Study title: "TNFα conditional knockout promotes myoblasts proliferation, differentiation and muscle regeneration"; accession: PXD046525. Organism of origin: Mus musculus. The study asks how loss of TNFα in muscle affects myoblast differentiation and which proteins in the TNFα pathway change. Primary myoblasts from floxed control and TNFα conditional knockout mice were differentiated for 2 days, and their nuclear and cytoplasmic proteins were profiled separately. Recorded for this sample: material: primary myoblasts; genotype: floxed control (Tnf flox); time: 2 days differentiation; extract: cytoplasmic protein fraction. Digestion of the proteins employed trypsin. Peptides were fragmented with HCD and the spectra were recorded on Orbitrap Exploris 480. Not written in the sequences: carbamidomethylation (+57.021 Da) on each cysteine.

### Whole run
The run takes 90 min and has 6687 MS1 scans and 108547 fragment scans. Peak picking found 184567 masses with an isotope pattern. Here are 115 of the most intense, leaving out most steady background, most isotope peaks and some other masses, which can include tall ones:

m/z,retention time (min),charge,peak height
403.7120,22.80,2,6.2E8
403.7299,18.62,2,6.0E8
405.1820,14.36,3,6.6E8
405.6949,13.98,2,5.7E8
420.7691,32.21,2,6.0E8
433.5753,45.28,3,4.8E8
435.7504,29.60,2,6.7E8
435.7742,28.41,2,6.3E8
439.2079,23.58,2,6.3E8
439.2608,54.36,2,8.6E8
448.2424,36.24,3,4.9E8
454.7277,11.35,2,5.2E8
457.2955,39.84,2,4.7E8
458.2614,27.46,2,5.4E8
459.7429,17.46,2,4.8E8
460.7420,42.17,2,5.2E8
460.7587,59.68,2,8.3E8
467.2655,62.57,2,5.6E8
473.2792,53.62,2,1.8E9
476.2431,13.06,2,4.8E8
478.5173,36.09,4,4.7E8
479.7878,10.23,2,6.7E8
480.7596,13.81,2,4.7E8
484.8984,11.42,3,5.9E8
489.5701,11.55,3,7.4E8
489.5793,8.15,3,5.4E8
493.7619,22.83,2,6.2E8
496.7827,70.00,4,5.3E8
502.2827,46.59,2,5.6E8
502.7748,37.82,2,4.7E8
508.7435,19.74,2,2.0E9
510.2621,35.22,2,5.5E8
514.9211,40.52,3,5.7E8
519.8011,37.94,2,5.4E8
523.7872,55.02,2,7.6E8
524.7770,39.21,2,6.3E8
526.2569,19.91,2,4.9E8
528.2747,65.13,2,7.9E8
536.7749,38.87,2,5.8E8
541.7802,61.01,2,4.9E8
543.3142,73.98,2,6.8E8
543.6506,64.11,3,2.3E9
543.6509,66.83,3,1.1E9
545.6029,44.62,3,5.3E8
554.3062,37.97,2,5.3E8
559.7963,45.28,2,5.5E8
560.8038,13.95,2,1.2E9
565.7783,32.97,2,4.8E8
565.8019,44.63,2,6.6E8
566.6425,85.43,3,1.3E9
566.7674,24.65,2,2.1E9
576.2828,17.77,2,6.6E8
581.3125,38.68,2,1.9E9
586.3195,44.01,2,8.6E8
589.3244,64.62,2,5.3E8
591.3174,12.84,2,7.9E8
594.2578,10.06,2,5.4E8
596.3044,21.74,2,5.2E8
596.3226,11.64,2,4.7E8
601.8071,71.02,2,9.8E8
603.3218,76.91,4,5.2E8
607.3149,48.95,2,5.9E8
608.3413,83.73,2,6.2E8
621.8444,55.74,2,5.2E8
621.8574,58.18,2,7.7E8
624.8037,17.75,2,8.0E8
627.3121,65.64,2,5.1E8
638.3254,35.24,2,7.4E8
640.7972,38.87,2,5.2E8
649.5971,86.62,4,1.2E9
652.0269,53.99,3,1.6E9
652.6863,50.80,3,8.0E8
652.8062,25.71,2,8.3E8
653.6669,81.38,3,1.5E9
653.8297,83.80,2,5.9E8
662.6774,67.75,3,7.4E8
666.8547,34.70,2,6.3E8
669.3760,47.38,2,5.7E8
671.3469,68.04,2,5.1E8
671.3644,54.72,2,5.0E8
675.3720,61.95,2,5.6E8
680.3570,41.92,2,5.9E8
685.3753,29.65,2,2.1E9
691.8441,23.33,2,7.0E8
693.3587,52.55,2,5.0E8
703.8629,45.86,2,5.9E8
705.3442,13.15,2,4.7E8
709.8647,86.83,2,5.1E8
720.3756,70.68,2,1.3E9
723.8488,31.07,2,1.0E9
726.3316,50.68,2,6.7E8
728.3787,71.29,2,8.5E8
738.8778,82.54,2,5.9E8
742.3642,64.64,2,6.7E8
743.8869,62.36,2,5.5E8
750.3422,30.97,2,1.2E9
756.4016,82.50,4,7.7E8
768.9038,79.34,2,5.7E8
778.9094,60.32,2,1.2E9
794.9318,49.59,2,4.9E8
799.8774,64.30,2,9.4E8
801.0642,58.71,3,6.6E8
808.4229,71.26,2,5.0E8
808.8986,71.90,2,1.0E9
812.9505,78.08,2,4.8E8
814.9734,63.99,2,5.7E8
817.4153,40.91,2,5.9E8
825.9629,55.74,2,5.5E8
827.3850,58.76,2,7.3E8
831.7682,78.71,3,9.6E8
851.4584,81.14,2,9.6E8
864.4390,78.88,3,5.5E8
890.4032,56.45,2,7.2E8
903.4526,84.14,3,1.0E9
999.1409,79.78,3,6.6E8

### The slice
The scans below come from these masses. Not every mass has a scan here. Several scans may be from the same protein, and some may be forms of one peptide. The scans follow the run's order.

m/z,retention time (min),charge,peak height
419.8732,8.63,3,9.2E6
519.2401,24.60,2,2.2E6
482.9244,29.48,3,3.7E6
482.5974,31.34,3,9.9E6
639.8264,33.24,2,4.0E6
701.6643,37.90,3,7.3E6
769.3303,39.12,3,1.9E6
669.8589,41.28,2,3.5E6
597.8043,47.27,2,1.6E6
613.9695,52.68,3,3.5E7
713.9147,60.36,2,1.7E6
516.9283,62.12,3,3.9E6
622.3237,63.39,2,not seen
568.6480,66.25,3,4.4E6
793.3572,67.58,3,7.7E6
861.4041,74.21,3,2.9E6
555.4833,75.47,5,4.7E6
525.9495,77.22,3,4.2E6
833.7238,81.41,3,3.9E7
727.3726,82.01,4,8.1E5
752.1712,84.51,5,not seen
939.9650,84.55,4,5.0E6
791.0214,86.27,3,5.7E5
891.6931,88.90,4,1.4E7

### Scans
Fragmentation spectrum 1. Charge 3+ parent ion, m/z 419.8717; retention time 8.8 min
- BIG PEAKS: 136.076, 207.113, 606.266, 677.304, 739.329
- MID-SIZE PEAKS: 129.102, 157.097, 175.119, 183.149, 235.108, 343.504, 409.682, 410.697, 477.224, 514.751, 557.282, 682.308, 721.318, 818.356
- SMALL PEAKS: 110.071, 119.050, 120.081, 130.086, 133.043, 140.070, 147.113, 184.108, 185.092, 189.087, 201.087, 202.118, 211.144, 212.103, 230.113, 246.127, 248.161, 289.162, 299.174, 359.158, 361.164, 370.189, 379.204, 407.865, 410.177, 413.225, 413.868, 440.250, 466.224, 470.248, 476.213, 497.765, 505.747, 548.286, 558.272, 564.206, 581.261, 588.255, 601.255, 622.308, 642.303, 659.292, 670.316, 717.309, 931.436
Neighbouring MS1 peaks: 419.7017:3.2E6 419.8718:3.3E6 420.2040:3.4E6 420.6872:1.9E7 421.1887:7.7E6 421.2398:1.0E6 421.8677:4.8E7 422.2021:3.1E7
Explained peaks:
mz,ion
110.071,H immonium
133.043,C(cam) immonium
175.119,y1
202.118,a2
212.103,b2-H2O
230.113,b2
299.174,a3
343.504,y9(3+)
359.158,y6(2+)
409.682,y7(2+)
413.225,y3
413.868,parent-H2O(3+)
440.250,b4
466.224,y8(2+)
470.248,y4
505.747,y9-H2O(2+)
514.751,y9(2+)
557.282,y5
717.309,y6
818.356,y7
931.436,y8
ID: QTPLTCSGHTR (high, 99%)

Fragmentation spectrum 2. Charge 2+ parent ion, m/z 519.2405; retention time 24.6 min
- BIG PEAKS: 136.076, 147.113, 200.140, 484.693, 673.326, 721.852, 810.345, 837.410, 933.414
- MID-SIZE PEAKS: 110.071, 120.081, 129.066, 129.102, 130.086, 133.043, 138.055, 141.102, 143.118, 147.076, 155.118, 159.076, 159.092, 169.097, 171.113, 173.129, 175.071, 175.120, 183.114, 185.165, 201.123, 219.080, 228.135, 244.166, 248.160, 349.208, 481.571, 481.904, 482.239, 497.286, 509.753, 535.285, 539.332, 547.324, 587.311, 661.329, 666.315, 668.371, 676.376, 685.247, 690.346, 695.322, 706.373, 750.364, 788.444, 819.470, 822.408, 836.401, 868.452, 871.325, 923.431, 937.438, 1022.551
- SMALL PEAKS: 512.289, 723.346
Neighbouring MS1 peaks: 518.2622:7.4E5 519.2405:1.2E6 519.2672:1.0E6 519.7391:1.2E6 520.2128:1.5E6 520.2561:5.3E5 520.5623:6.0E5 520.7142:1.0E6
Explained peaks:
mz,ion
129.102,y1-H2O
130.086,y1-NH3
133.043,C(cam) immonium
147.113,y1
159.092,W immonium
200.140,a2
228.135,b2
248.160,y2
349.208,y3
535.285,y4
695.322,y5
810.345,y6
923.431,y7
ID: NIDCWTTK (high, 99%)

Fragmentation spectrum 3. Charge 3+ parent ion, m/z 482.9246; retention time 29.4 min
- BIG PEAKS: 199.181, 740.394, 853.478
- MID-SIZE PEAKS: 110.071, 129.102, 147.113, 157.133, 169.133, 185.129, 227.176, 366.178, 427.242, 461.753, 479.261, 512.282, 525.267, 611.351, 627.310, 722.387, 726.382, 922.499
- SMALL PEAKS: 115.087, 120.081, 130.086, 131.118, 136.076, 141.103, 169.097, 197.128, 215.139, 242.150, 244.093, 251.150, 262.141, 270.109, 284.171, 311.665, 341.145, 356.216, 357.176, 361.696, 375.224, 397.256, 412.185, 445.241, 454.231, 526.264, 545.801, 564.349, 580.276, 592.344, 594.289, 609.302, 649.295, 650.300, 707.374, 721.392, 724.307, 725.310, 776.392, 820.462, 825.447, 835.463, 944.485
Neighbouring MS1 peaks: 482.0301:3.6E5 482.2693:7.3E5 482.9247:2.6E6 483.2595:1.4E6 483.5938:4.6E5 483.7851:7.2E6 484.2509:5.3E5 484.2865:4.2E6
Explained peaks:
mz,ion
110.071,H immonium
129.102,y1-H2O
130.086,y1-NH3
147.113,y1
157.133,a2
185.129,b2
242.150,b3
244.093,int. AGD
270.109,int. GDP
284.171,y2
341.145,int. AGDP
357.176,b4
366.178,int. DIH
397.256,y3
454.231,b5
461.753,y8(2+)
512.282,y4
525.267,b6
545.801,y10(2+)
609.302,y5-H2O
627.310,y5
721.392,b8
726.382,y6
820.462,b9
825.447,y7
922.499,y8
ID: LAGDPAPVVN(+0.98)DIHK (high, 99%)

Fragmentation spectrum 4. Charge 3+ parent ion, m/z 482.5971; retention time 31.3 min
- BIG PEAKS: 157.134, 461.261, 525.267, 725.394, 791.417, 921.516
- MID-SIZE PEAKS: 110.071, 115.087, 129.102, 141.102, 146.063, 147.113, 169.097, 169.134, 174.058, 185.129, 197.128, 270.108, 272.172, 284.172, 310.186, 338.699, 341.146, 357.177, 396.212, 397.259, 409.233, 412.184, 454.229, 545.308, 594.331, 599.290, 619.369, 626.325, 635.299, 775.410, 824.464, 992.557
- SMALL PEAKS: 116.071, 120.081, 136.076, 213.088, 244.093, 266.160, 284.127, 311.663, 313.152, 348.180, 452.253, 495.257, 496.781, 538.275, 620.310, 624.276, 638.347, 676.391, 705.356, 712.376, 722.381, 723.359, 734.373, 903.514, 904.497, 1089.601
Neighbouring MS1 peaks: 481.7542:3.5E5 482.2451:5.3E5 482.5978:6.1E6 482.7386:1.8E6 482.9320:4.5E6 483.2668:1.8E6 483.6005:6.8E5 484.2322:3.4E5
Relative to scan 3, the neutral mass is about 0.98 Da lighter. The peaks in common include scan 3's b2, b4, b5, b6, y1, y2 and y3. Moved by the same mass, divided by the ion's charge: scan 3's y5 to 626.325, y6 to 725.394, y7 to 824.464, y8 to 921.516, y8(2+) to 461.261.
Explained peaks:
mz,ion
110.071,H immonium
129.102,y1-H2O
141.102,int. PA-CO
147.113,y1
157.134,a2
169.097,int. PA
169.134,int. PV-CO
185.129,b2
197.128,int. PV
213.088,int. DP
244.093,int. AGD
266.160,y2-H2O
270.108,int. GDP
284.127,int. DPA
284.172,y2
341.146,int. AGDP
357.177,b4
397.259,y3
452.253,y8-H2O(2+)
454.229,b5
461.261,y8(2+)
495.257,y4-NH3
496.781,y9(2+)
525.267,b6
545.308,y10(2+)
626.325,y5
638.347,int. PVVNDI
725.394,y6
824.464,y7
904.497,y8-NH3
921.516,y8
992.557,y9
1089.601,y10
ID: LAGDPAPVVNDIHK (high, 99%)

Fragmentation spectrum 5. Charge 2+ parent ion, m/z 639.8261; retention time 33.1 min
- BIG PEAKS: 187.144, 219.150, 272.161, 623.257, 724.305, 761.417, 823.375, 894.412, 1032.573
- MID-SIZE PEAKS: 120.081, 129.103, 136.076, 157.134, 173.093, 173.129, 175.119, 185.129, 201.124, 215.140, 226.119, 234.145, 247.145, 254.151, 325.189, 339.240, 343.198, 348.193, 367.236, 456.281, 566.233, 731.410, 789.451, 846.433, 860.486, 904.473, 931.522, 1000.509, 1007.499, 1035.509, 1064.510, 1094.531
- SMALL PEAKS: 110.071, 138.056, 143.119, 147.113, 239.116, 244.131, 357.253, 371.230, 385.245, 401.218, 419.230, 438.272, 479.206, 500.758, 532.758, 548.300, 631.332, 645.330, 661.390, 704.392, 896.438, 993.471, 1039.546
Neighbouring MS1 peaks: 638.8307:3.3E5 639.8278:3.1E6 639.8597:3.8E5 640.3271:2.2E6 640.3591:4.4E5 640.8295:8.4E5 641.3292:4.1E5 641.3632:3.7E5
Explained peaks:
mz,ion
157.134,a2
173.129,int. LS-CO
175.119,y1
185.129,b2
201.124,int. LS
254.151,b3-H2O
272.161,b3
357.253,a4
367.236,b4-H2O
371.230,int. SIAV
385.245,b4
438.272,b5-H2O
456.281,b5
479.206,y4
566.233,y5
623.257,y6
724.305,y7
823.375,y8
894.412,y9
1007.499,y10
1094.531,y11
ID: ALSIAVTGSGSCR (high, 99%)

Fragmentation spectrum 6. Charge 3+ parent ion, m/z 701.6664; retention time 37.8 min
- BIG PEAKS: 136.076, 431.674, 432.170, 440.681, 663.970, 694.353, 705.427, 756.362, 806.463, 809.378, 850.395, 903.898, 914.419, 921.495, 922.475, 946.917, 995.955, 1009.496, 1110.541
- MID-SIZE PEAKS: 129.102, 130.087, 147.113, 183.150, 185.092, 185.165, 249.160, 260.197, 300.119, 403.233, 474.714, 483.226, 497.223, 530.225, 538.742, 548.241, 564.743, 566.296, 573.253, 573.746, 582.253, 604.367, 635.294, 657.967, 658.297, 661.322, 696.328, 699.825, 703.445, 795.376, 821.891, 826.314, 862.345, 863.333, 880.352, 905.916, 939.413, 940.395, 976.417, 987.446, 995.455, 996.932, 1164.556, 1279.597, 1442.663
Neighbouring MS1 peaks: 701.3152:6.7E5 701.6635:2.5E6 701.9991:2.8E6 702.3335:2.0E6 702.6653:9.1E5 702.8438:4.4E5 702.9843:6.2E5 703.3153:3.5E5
Explained peaks:
mz,ion
129.102,y1-H2O
130.087,y1-NH3
136.076,Y immonium
147.113,y1
183.150,a2
260.197,y2
300.119,int. PSD
604.367,y5
661.322,b6
663.970,y17(3+)
705.427,y6
795.376,y13(2+)
806.463,y7
921.495,y8
939.413,b8
946.917,y16(2+)
995.455,y17(2+)
995.955,y17(2+) 13C
1164.556,y10
1279.597,y11
1442.663,y12
ID: IPSDTFYDNEDTTTDKLK (high, 99%)

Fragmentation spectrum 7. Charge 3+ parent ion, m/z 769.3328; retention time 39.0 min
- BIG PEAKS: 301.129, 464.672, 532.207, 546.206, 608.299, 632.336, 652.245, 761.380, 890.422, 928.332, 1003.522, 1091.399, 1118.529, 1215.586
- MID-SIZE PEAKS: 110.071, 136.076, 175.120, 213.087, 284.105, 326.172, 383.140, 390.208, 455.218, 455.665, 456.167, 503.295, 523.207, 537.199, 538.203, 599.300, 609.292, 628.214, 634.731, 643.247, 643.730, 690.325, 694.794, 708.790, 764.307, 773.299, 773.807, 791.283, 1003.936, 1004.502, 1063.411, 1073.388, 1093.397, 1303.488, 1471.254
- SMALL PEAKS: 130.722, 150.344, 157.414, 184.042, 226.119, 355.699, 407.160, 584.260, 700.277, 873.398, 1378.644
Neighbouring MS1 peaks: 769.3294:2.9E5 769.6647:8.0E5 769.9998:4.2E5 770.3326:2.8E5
Explained peaks:
mz,ion
110.071,H immonium
136.076,Y immonium
175.120,y1
213.087,int. PD
301.129,b2
326.172,int. PDL
390.208,y3
407.160,b6(2+)
455.665,b7-H2O(2+)
456.167,b7-NH3(2+)
464.672,b7(2+)
503.295,y4
537.199,b8-H2O(2+)
546.206,b8(2+)
584.260,int. PDLEE
599.300,y10-H2O(2+)
608.299,y10(2+)
632.336,y5
643.247,b10-H2O(2+)
643.730,b10-NH3(2+)
652.245,b10(2+)
700.277,b11-NH3(2+)
708.790,b11(2+)
761.380,y6
764.307,b12-H2O(2+)
773.299,b12(2+)
773.807,b12(2+) 13C
873.398,y7-NH3
890.422,y7
928.332,b7
1003.522,y8
1063.411,a8
1073.388,b8-H2O
1091.399,b8
1118.529,y9
1215.586,y10
1303.488,b10
1378.644,y11
ID: YHTCHNDYPDLEEELSQR (high, 99%)

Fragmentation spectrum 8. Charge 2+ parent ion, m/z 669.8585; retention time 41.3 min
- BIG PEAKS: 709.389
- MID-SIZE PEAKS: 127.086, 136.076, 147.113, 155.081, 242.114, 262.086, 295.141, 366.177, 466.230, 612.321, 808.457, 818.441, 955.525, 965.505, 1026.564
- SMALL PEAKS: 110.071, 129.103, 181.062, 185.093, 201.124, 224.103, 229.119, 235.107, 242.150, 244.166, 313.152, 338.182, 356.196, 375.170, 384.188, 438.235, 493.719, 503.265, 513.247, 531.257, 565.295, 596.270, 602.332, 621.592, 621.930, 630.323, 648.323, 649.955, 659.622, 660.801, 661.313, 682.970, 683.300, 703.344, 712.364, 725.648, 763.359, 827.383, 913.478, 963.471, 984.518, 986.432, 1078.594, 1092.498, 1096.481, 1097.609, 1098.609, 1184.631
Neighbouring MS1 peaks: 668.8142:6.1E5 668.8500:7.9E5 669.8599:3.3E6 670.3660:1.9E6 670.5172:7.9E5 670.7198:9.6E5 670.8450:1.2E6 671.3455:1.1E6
Explained peaks:
mz,ion
127.086,a2
129.103,y1-H2O
147.113,y1
155.081,b2
185.093,int. PS
224.103,b3-H2O
242.114,b3
244.166,y2
295.141,b4-H2O
313.152,b4
356.196,a5
366.177,b5-H2O
384.188,b5
466.230,int. PPAAE
503.265,a6
513.247,b6-H2O
531.257,b6
602.332,a7
612.321,b7-H2O
630.323,b7
709.389,y7
808.457,y8
955.525,y9
1026.564,y10
1097.609,y11
1098.609,y11 13C
1184.631,y12
ID: GPSAAFVPPAAEPK (high, 99%)

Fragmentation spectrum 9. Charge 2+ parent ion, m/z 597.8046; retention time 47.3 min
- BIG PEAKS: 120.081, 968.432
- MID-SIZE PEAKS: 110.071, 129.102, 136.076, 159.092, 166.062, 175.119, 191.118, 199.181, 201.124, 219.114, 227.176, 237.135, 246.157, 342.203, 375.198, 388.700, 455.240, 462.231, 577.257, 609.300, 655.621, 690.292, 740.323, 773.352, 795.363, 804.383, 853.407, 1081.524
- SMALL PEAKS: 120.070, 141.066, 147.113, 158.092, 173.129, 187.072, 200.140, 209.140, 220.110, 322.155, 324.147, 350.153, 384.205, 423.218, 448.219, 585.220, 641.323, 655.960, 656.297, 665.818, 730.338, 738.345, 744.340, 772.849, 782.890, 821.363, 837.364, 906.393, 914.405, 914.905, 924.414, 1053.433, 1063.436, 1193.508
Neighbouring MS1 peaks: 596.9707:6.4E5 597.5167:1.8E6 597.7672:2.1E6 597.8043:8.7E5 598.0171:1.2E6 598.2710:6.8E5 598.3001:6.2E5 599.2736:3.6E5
Explained peaks:
mz,ion
136.076,Y immonium
158.092,y1-NH3
175.119,y1
199.181,a2
227.176,b2
342.203,b3
448.219,y4
577.257,y5
740.323,y6
853.407,y7
968.432,y8
1081.524,y9
ID: LLDLYESADR (high, 99%)

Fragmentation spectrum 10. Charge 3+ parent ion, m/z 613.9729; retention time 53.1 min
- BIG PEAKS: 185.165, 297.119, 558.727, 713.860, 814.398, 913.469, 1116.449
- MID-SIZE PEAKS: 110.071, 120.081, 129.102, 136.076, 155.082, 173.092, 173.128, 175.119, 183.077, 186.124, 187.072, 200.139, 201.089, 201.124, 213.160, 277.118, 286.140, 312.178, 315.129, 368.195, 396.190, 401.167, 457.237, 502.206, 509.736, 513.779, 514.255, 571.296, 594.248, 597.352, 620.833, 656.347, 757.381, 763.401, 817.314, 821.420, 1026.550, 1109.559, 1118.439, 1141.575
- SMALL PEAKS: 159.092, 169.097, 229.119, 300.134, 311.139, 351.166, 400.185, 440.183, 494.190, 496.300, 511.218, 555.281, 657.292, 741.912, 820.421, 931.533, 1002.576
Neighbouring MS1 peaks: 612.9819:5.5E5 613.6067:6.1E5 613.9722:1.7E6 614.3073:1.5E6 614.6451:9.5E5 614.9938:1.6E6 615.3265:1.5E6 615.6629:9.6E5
Explained peaks:
mz,ion
110.071,H immonium
173.092,a2
175.119,y1
183.077,b2-H2O
185.165,int. IV-CO
187.072,int. DA
201.089,b2
201.124,int. DI-CO
213.160,int. IV
229.119,int. DI
286.140,int. VDA
297.119,b3-H2O
312.178,y2
315.129,b3
396.190,b4-H2O
400.185,int. ANVD
401.167,int. DAVD
457.237,y8(2+)
496.300,y4
511.218,b5-H2O
513.779,y9(2+)
571.296,y10(2+)
597.352,y5
620.833,y11(2+)
656.347,y12(2+)
713.860,y13(2+)
757.381,y6
763.401,y14(2+)
814.398,y7
820.421,y15(2+)
913.469,y8
1026.550,y9
1141.575,y10
ID: EANVDAVDIVGCTALHR (high, 99%)

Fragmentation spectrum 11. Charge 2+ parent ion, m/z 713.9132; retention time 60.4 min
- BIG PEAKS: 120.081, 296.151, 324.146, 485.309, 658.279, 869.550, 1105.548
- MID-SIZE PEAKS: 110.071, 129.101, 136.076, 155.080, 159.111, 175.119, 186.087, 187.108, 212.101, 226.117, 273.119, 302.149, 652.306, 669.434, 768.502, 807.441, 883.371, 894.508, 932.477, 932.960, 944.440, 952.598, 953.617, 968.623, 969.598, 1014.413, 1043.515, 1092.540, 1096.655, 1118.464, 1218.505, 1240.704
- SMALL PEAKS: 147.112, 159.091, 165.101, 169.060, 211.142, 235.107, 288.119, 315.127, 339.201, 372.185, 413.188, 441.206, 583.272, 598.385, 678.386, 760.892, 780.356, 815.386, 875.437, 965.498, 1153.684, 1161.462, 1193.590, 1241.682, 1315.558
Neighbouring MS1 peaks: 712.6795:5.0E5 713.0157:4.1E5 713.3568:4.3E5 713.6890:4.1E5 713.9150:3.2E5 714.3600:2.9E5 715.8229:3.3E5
Explained peaks:
mz,ion
129.101,y1-H2O
147.112,y1
159.111,a2
187.108,b2
273.119,int. SGQ
339.201,int. IPQ
372.185,int. VSGQ
441.206,b5-H2O
485.309,y4
598.385,y5
669.434,y6
768.502,y7
869.550,y8
968.623,y9
1096.655,y10
1153.684,y11
1240.704,y12
ID: SVSGQVTVAIPQLK (fairly high, 90%)

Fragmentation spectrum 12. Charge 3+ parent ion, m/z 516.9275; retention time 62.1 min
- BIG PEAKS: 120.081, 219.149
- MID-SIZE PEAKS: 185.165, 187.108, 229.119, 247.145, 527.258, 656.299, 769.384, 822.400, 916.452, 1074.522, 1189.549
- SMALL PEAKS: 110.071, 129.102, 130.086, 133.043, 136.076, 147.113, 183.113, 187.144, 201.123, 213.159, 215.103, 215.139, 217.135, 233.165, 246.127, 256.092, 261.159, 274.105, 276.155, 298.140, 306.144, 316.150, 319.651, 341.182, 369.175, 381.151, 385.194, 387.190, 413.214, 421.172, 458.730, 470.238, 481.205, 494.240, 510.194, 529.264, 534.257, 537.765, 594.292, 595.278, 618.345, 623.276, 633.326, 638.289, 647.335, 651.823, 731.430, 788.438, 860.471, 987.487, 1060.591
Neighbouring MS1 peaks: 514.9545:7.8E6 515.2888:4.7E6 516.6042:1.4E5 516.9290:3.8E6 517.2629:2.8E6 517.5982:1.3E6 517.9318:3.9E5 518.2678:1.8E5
Explained peaks:
mz,ion
110.071,H immonium
120.081,F immonium
129.102,y1-H2O
130.086,y1-NH3
147.113,y1
185.165,int. VL-CO
201.123,int. LD-CO
213.159,int. VL
219.149,a2
229.119,int. LD
233.165,int. FL-CO
247.145,b2
256.092,int. DSA-H2O
261.159,int. FL
274.105,int. DSA
276.155,y2
298.140,int. LDS-H2O
306.144,int. SAF
316.150,int. LDS
319.651,y6-H2O(2+)
381.151,int. EGGH
385.194,y7(2+)
387.190,int. LDSA
413.214,y3
421.172,int. DSAF
458.730,y8(2+)
470.238,y4
527.258,y5
537.765,y10(2+)
595.278,y11(2+)
633.326,b6
638.289,y6-H2O
651.823,y12(2+)
656.299,y6
769.384,y7
916.452,y8
987.487,y9
1074.522,y10
1189.549,y11
ID: FVLDSAFLEGGHEK (high, 99%)

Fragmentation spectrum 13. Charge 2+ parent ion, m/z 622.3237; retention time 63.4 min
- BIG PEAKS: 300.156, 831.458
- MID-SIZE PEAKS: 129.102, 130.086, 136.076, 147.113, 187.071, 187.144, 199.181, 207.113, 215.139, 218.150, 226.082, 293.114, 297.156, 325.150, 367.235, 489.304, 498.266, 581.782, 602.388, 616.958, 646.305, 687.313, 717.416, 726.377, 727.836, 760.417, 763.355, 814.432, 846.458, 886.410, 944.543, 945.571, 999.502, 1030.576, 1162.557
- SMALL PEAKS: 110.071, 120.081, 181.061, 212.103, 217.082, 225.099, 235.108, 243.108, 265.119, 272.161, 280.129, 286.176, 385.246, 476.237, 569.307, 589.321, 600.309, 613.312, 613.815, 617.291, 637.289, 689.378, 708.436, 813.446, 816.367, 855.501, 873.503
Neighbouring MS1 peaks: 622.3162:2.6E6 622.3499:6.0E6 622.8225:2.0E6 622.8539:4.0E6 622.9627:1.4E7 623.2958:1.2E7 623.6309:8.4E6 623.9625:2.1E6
Explained peaks:
mz,ion
120.081,F immonium
498.266,y4
569.307,y5
613.312,parent-H2O(2+)
613.815,parent-NH3(2+)
ID: GFLEDLAPPER (low, 45%) or none of these (low, 55%)
Likely co-fragmented peptide: QNVAYEYLCHLEEAK, charge 3, m/z 622.96; its peaks: y1 147.113, y2 218.150, b2 243.108, y4 476.237, y5 589.321, y6 726.377, y7 886.410, y9 1162.557

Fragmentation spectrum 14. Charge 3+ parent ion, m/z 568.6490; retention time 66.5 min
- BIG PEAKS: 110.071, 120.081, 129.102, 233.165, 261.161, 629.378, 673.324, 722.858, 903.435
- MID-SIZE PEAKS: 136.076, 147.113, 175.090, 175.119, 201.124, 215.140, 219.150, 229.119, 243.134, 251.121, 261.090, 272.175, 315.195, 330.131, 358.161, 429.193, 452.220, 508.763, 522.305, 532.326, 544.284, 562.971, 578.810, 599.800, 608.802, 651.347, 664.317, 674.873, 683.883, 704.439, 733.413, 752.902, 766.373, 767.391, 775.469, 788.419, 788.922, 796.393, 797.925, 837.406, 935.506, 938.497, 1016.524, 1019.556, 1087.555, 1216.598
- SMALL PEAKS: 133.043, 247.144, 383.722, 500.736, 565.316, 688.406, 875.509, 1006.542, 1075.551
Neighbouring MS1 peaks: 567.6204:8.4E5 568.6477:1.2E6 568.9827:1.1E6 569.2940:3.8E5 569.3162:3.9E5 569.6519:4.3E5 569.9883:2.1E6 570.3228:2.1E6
Explained peaks:
mz,ion
110.071,H immonium
120.081,F immonium
136.076,Y immonium
175.119,y1
315.195,y5(2+)
383.722,y6(2+)
508.763,y8(2+)
532.326,y4
562.971,parent-NH3(3+)
565.316,y9(2+)
629.378,y5
688.406,b6
752.902,y12(2+)
788.419,y13(2+)
788.922,y13(2+) 13C
938.497,b8
1016.524,y8
1075.551,b9
ID: KADFILSYHPPIFR (high, 99%)

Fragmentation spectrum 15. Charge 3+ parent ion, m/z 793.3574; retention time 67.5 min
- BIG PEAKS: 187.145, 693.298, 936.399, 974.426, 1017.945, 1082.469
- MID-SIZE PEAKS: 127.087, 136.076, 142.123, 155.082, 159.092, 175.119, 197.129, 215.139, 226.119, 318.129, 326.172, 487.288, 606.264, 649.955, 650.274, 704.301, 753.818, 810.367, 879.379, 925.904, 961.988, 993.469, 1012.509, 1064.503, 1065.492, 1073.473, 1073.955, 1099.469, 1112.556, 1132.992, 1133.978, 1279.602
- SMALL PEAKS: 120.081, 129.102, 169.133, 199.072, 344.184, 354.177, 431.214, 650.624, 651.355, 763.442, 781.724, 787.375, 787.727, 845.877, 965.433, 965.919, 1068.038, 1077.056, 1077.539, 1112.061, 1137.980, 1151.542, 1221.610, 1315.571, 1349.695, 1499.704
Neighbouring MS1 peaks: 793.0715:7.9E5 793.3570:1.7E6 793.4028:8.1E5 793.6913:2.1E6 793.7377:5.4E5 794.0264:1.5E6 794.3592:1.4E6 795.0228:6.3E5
Explained peaks: nothing assigned
ID: unknown

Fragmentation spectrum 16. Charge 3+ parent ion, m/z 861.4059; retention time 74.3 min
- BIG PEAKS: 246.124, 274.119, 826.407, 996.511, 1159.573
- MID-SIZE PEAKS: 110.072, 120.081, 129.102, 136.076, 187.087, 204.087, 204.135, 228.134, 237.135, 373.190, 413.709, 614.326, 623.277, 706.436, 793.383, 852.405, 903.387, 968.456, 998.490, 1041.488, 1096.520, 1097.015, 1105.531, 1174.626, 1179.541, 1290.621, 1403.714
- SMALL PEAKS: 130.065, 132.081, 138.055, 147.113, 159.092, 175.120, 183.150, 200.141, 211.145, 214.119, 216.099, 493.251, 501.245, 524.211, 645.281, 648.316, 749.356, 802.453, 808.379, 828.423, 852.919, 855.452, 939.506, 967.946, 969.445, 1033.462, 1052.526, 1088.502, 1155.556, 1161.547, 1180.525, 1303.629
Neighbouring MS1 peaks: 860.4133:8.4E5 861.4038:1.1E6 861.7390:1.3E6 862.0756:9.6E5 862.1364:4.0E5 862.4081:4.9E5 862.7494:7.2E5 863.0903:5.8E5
Explained peaks:
mz,ion
110.072,H immonium
120.081,F immonium
129.102,y1-H2O
136.076,Y immonium
147.113,y1
159.092,W immonium
183.150,int. LP-CO
200.141,int. VQ-CO
204.135,y2
211.145,int. LP
216.099,int. SQ
228.134,int. VQ
237.135,int. HV
246.124,a2
274.119,b2
373.190,b3
413.709,y8(2+)
501.245,b4
524.211,int. PDSSH
614.326,y6
623.277,int. PDSSHV
648.316,b5
826.407,y8
939.506,y9
967.946,y18(2+)
968.456,y18(2+) 13C
996.511,y10
1041.488,y19(2+)
1096.520,y20-H2O(2+)
1097.015,y20-NH3(2+)
1105.531,y20(2+)
1159.573,y11
1290.621,y12
1403.714,y13
ID: SWVQFNSN(+0.98)SQLMYGLPDSSHVGK (low, 50%) or SWVQFN(+0.98)SNSQLMYGLPDSSHVGK (low, 45%)

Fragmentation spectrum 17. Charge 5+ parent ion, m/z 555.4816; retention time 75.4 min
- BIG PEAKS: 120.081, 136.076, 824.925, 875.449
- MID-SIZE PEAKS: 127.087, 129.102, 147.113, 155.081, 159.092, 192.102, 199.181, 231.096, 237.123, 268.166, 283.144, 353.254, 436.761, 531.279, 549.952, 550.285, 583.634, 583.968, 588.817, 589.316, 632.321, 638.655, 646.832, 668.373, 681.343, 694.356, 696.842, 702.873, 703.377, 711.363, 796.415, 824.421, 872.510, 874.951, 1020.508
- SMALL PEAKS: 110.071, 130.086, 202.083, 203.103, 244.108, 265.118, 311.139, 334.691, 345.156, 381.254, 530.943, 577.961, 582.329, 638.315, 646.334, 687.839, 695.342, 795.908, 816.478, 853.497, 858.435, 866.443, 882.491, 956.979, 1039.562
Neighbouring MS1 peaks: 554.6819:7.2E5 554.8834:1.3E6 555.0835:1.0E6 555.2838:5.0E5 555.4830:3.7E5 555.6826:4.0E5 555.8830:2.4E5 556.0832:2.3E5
Explained peaks:
mz,ion
110.071,H immonium
120.081,F immonium
129.102,y1-H2O
130.086,y1-NH3
147.113,y1
203.103,a2
231.096,b2
436.761,y7(2+)
632.321,y10(2+)
687.839,y11-H2O(2+)
695.342,b6
696.842,y11(2+)
872.510,y7
1020.508,b9
ID: TEVVEHPEVFTIEEMMPHIQHLK (fairly high, 90%)
Likely co-fragmented peptide: GPLINSEFYTGWLDHWGKPHSTVK, charge 5, m/z 554.68; its peaks: b2 155.081, b3 268.166, b6 582.329, y6 668.373, b7 711.363, b8 858.435

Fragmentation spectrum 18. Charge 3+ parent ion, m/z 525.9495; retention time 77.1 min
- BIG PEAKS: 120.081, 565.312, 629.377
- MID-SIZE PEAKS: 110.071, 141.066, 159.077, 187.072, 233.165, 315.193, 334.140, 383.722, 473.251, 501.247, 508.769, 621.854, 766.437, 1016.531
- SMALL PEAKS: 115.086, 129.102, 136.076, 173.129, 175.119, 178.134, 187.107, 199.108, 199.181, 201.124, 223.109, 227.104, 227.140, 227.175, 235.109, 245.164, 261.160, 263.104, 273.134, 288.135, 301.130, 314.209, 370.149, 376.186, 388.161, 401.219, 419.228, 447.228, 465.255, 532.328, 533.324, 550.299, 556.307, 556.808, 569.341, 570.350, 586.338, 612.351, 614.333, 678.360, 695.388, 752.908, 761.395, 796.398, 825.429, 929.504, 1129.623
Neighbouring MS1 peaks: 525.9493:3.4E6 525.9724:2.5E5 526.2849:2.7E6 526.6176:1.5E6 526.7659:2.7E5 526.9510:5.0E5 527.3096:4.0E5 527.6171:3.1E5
Against scan 14, the neutral mass is about 128.10 Da lighter. The peaks in common include scan 14's y4, y5, y5(2+), y6(2+), y8, y8(2+), y9(2+) and y12(2+).
Explained peaks:
mz,ion
110.071,H immonium
120.081,F immonium
136.076,Y immonium
159.077,a2
173.129,int. LS-CO
175.119,y1
187.072,b2
199.181,int. IL-CO
201.124,int. LS
227.175,int. IL
233.165,int. FI-CO
235.109,int. DF-CO
261.160,int. FI
263.104,int. DF
273.134,int. YH-CO
301.130,int. YH
314.209,int. ILS
315.193,y5(2+)
334.140,b3
370.149,int. SYH-H2O
376.186,int. DFI
383.722,y6(2+)
388.161,int. SYH
419.228,a4
447.228,b4
465.255,y7(2+)
501.247,int. LSYH
508.769,y8(2+)
532.328,y4
556.307,y9-H2O(2+)
556.808,y9-H2O(2+) 13C
565.312,y9(2+)
612.351,y5-NH3
621.854,y10(2+)
629.377,y5
695.388,y11(2+)
752.908,y12(2+)
766.437,y6
929.504,y7
1016.531,y8
1129.623,y9
ID: ADFILSYHPPIFR (high, 99%)

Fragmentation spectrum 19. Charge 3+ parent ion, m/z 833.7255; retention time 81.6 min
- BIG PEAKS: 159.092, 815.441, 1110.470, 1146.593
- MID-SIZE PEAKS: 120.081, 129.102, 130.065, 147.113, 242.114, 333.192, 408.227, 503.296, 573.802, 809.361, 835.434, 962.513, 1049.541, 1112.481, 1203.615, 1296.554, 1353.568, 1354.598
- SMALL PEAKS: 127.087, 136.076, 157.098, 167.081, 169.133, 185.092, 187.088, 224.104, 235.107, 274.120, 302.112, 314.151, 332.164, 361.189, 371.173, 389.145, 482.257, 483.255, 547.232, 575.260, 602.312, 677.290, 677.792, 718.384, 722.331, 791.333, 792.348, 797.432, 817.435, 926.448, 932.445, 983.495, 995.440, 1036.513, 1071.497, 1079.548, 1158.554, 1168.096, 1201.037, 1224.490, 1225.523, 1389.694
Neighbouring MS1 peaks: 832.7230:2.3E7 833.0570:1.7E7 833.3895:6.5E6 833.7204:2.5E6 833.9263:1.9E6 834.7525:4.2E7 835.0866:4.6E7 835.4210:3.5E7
Explained peaks:
mz,ion
120.081,F immonium
129.102,y1-H2O
147.113,y1
157.098,int. PS-CO
159.092,W immonium
167.081,int. PS-H2O
185.092,int. PS
224.104,int. GPS-H2O
235.107,int. SF
242.114,int. GPS
274.120,int. SW
302.112,int. WD
333.192,y2
389.145,int. SWD
408.227,y7(2+)
483.255,int. PSQGI
503.296,y4
573.802,y10(2+)
575.260,b5
602.312,y11(2+)
677.290,b11(2+)
677.792,b11(2+) 13C
718.384,y6
722.331,b6
797.432,y7-H2O
809.361,b7
815.441,y7
962.513,y8
995.440,b8
1049.541,y9
1110.470,b9
1146.593,y10
1203.615,y11
1296.554,b10
1353.568,b11
1389.694,y12
ID: KAQCSFSWDWGPSFPSQGIWK (high, 99%)

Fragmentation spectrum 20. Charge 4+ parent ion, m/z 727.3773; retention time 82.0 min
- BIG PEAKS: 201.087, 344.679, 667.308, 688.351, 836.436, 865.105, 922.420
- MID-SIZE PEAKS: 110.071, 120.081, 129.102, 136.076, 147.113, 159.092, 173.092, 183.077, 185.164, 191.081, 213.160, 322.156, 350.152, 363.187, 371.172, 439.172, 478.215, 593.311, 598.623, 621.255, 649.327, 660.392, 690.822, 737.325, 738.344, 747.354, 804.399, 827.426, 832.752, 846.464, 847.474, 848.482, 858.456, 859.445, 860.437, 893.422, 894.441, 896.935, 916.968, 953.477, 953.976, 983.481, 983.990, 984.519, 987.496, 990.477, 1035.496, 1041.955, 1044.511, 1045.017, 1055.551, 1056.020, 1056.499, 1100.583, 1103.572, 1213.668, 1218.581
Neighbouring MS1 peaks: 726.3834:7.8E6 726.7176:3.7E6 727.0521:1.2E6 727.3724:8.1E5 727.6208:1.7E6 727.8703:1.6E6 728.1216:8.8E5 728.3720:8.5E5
Explained peaks:
mz,ion
110.071,H immonium
129.102,y1-H2O
147.113,y1
159.092,W immonium
173.092,a2
183.077,b2-H2O
201.087,b2
344.679,y6(2+)
363.187,y3
371.172,int. PSW
439.172,int. HWD
478.215,y4
688.351,y6
827.426,y15-H2O(2+)
832.752,y21(3+)
836.436,y15(2+)
858.456,y8
865.105,y22(3+)
987.496,y9
1044.511,b18-H2O(2+)
1045.017,b18-H2O(2+) 13C
1100.583,y10
1213.668,y11
ID: EALPSWLHWDPHSHILEGLPLDTDK (fairly high, 90%)

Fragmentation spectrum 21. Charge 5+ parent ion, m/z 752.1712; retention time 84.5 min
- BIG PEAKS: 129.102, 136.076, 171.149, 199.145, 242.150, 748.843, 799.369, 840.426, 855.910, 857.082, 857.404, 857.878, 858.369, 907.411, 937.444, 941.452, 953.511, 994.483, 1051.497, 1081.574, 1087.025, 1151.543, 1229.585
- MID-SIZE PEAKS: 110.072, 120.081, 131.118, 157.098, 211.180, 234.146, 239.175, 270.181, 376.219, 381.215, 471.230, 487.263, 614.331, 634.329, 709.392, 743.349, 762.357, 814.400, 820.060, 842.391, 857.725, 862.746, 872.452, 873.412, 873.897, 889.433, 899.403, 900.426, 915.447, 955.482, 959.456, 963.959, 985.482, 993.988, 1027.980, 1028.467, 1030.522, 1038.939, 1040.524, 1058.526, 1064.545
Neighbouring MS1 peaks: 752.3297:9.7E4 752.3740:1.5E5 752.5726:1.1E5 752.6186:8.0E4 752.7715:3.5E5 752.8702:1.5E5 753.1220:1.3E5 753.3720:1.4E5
Explained peaks:
mz,ion
110.072,H immonium
129.102,y1-H2O
136.076,Y immonium
157.098,int. GV
171.149,a2
199.145,b2
234.146,y2
242.150,int. LQ
270.181,b3
376.219,y4
614.331,b6
748.843,y14(2+)
799.369,y15(2+)
820.060,y23(3+)
855.910,y16(2+)
862.746,y24(3+)
900.426,y25(3+)
937.444,y17(2+)
941.452,b11-H2O
955.482,y9
959.456,b11
985.482,y18-NH3(2+)
993.988,y18(2+)
994.483,y18(2+) 13C
1040.524,b12-H2O
1051.497,y19(2+)
1058.526,b12
1087.025,y20(2+)
1151.543,y21(2+)
1229.585,y23(2+)
ID: VVALCAGSGGSVLQGVEADLYLTGEMSHHDVLDAASK (high, 99%)
Likely co-fragmented peptide: LM(+15.99)DHVGTEPSMKEDQVIQLMNTIFSK, charge 4, m/z 752.62; its peaks: y3 381.215, y6 709.392, y7 840.426, y8 953.511, y9 1081.574

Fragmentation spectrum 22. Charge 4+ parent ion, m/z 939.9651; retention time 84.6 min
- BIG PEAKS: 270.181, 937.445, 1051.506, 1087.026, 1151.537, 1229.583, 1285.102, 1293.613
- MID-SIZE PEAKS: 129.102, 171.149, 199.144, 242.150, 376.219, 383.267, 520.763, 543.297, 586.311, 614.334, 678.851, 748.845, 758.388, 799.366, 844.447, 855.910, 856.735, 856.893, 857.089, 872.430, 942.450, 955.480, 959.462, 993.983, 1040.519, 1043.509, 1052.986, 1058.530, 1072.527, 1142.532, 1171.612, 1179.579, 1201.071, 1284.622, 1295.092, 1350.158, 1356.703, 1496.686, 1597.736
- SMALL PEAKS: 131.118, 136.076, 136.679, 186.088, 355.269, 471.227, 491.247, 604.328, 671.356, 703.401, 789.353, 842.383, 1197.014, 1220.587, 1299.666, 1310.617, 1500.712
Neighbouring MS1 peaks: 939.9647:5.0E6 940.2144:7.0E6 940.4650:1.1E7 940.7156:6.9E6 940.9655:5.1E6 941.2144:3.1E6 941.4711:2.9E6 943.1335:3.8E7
Same neutral mass as scan 21, in a different charge state and at about the same time. The peaks in common include scan 21's y15(2+), y16(2+), y17(2+), y18(2+), y19(2+), y20(2+), y21(2+) and y23(2+).
Explained peaks:
mz,ion
129.102,y1-H2O
136.076,Y immonium
171.149,a2
186.088,int. QG
199.144,b2
242.150,int. LQ
270.181,b3
355.269,a4
376.219,y4
383.267,b4
491.247,y5
543.297,b5
604.328,y6
614.334,b6
671.356,b7
703.401,y7
748.845,y14(2+)
758.388,b8
799.366,y15(2+)
855.910,y16(2+)
872.430,b10
937.445,y17(2+)
955.480,y9
959.462,b11
993.983,y18(2+)
1040.519,b12-H2O
1051.506,y19(2+)
1058.530,b12
1087.026,y20(2+)
1142.532,y21-H2O(2+)
1151.537,y21(2+)
1171.612,b13
1179.579,y11
1201.071,y22(2+)
1220.587,y23-H2O(2+)
1229.583,y23(2+)
1285.102,y24-NH3(2+)
1293.613,y24(2+)
1299.666,b14
1310.617,y12
1350.158,y25(2+)
1356.703,b15
1496.686,y14
1597.736,y15
ID: VVALCAGSGGSVLQGVEADLYLTGEMSHHDVLDAASK (high, 99%)

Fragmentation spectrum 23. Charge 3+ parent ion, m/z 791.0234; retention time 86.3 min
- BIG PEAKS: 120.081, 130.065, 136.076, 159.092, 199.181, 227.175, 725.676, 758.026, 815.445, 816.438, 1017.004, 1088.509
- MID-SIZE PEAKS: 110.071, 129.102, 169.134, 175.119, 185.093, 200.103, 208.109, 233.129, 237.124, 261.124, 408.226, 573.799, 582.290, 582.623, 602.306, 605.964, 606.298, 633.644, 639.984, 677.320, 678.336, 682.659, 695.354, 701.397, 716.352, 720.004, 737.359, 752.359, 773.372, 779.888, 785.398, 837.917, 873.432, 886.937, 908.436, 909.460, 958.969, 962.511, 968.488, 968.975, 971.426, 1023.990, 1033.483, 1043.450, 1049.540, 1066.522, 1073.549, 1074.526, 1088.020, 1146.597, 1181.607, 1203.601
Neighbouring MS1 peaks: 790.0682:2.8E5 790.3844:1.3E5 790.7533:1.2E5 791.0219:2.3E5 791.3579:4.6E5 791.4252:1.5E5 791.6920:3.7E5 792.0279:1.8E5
Against scan 19, this peptide measures about 128.11 Da lighter. Shared peaks include that scan's y7, y7(2+), y8, y9, y10, y10(2+), y11 and y11(2+).
Explained peaks:
mz,ion
120.081,F immonium
129.102,y1-H2O
159.092,W immonium
200.103,b2
408.226,y7(2+)
573.799,y10(2+)
602.306,y11(2+)
695.354,y12(2+)
815.445,y7
962.511,y8
1049.540,y9
1146.597,y10
1203.601,y11
ID: AQCSFSWDWGPSFPSQGIWK (fairly high, 90%)

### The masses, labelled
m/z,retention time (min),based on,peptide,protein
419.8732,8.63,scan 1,QTPLTCSGHTR,Strap
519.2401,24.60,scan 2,NIDCWTTK,Tmem87b
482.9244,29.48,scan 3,LAGDPAPVVN(+0.98)DIHK,Dag1
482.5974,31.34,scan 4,LAGDPAPVVNDIHK,Dag1
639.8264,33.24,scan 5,ALSIAVTGSGSCR,Dag1
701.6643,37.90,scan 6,IPSDTFYDNEDTTTDKLK,Dag1
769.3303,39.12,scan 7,YHTCHNDYPDLEEELSQR,Tmem87b
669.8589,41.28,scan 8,GPSAAFVPPAAEPK,Src
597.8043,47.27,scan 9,LLDLYESADR,Skic3
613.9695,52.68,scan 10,EANVDAVDIVGCTALHR,Ankrd44
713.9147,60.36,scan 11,SVSGQVTVAIPQLK,a variant or close relative of Manba
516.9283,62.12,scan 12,FVLDSAFLEGGHEK,Prorsd1
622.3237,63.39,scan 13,GFLEDLAPPER (only a guess),"Nup98, if the peptide is right"
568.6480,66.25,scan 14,KADFILSYHPPIFR,Nif3l1
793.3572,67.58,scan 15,not assigned,-
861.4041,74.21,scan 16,SWVQFNSN(+0.98)SQLMYGLPDSSHVGK (site uncertain),Dag1
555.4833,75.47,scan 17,TEVVEHPEVFTIEEMMPHIQHLK,Prorsd1
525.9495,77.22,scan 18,ADFILSYHPPIFR,Nif3l1
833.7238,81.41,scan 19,KAQCSFSWDWGPSFPSQGIWK,Manba
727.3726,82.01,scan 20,EALPSWLHWDPHSHILEGLPLDTDK,Dag1
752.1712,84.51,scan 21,VVALCAGSGGSVLQGVEADLYLTGEMSHHDVLDAASK,Nif3l1
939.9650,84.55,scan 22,VVALCAGSGGSVLQGVEADLYLTGEMSHHDVLDAASK,Nif3l1
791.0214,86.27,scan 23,AQCSFSWDWGPSFPSQGIWK,Manba
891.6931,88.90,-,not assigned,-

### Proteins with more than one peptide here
- Scans 2 and 7: 2 peptides of Transmembrane protein 87B (Tmem87b, Q8BKU8). These scans cover residues 95-112 and 127-134 of its 555 residues.
- Scans 3, 4, 5, 6, 16 and 20: 5 peptides of Dystroglycan 1 (Dag1, Q62165). These scans cover residues 100-124, 516-533, 548-570, 610-623 and 700-712 of its 893 residues.
- Scans 11, 19 and 23: 3 peptides of Beta-mannosidase (Manba, Q8K2I4) or of its close relatives.
- Scans 12 and 17: 2 peptides of Prolyl-tRNA synthetase associated domain-containing protein 1 (Prorsd1, Q9D820). These scans cover residues 21-43 and 120-133 of its 169 residues.
- Scans 14, 18, 21 and 22: 3 peptides of NIF3-like protein 1 (Nif3l1, Q9EQ80). These scans cover residues 84-97 and 293-329 of its 376 residues.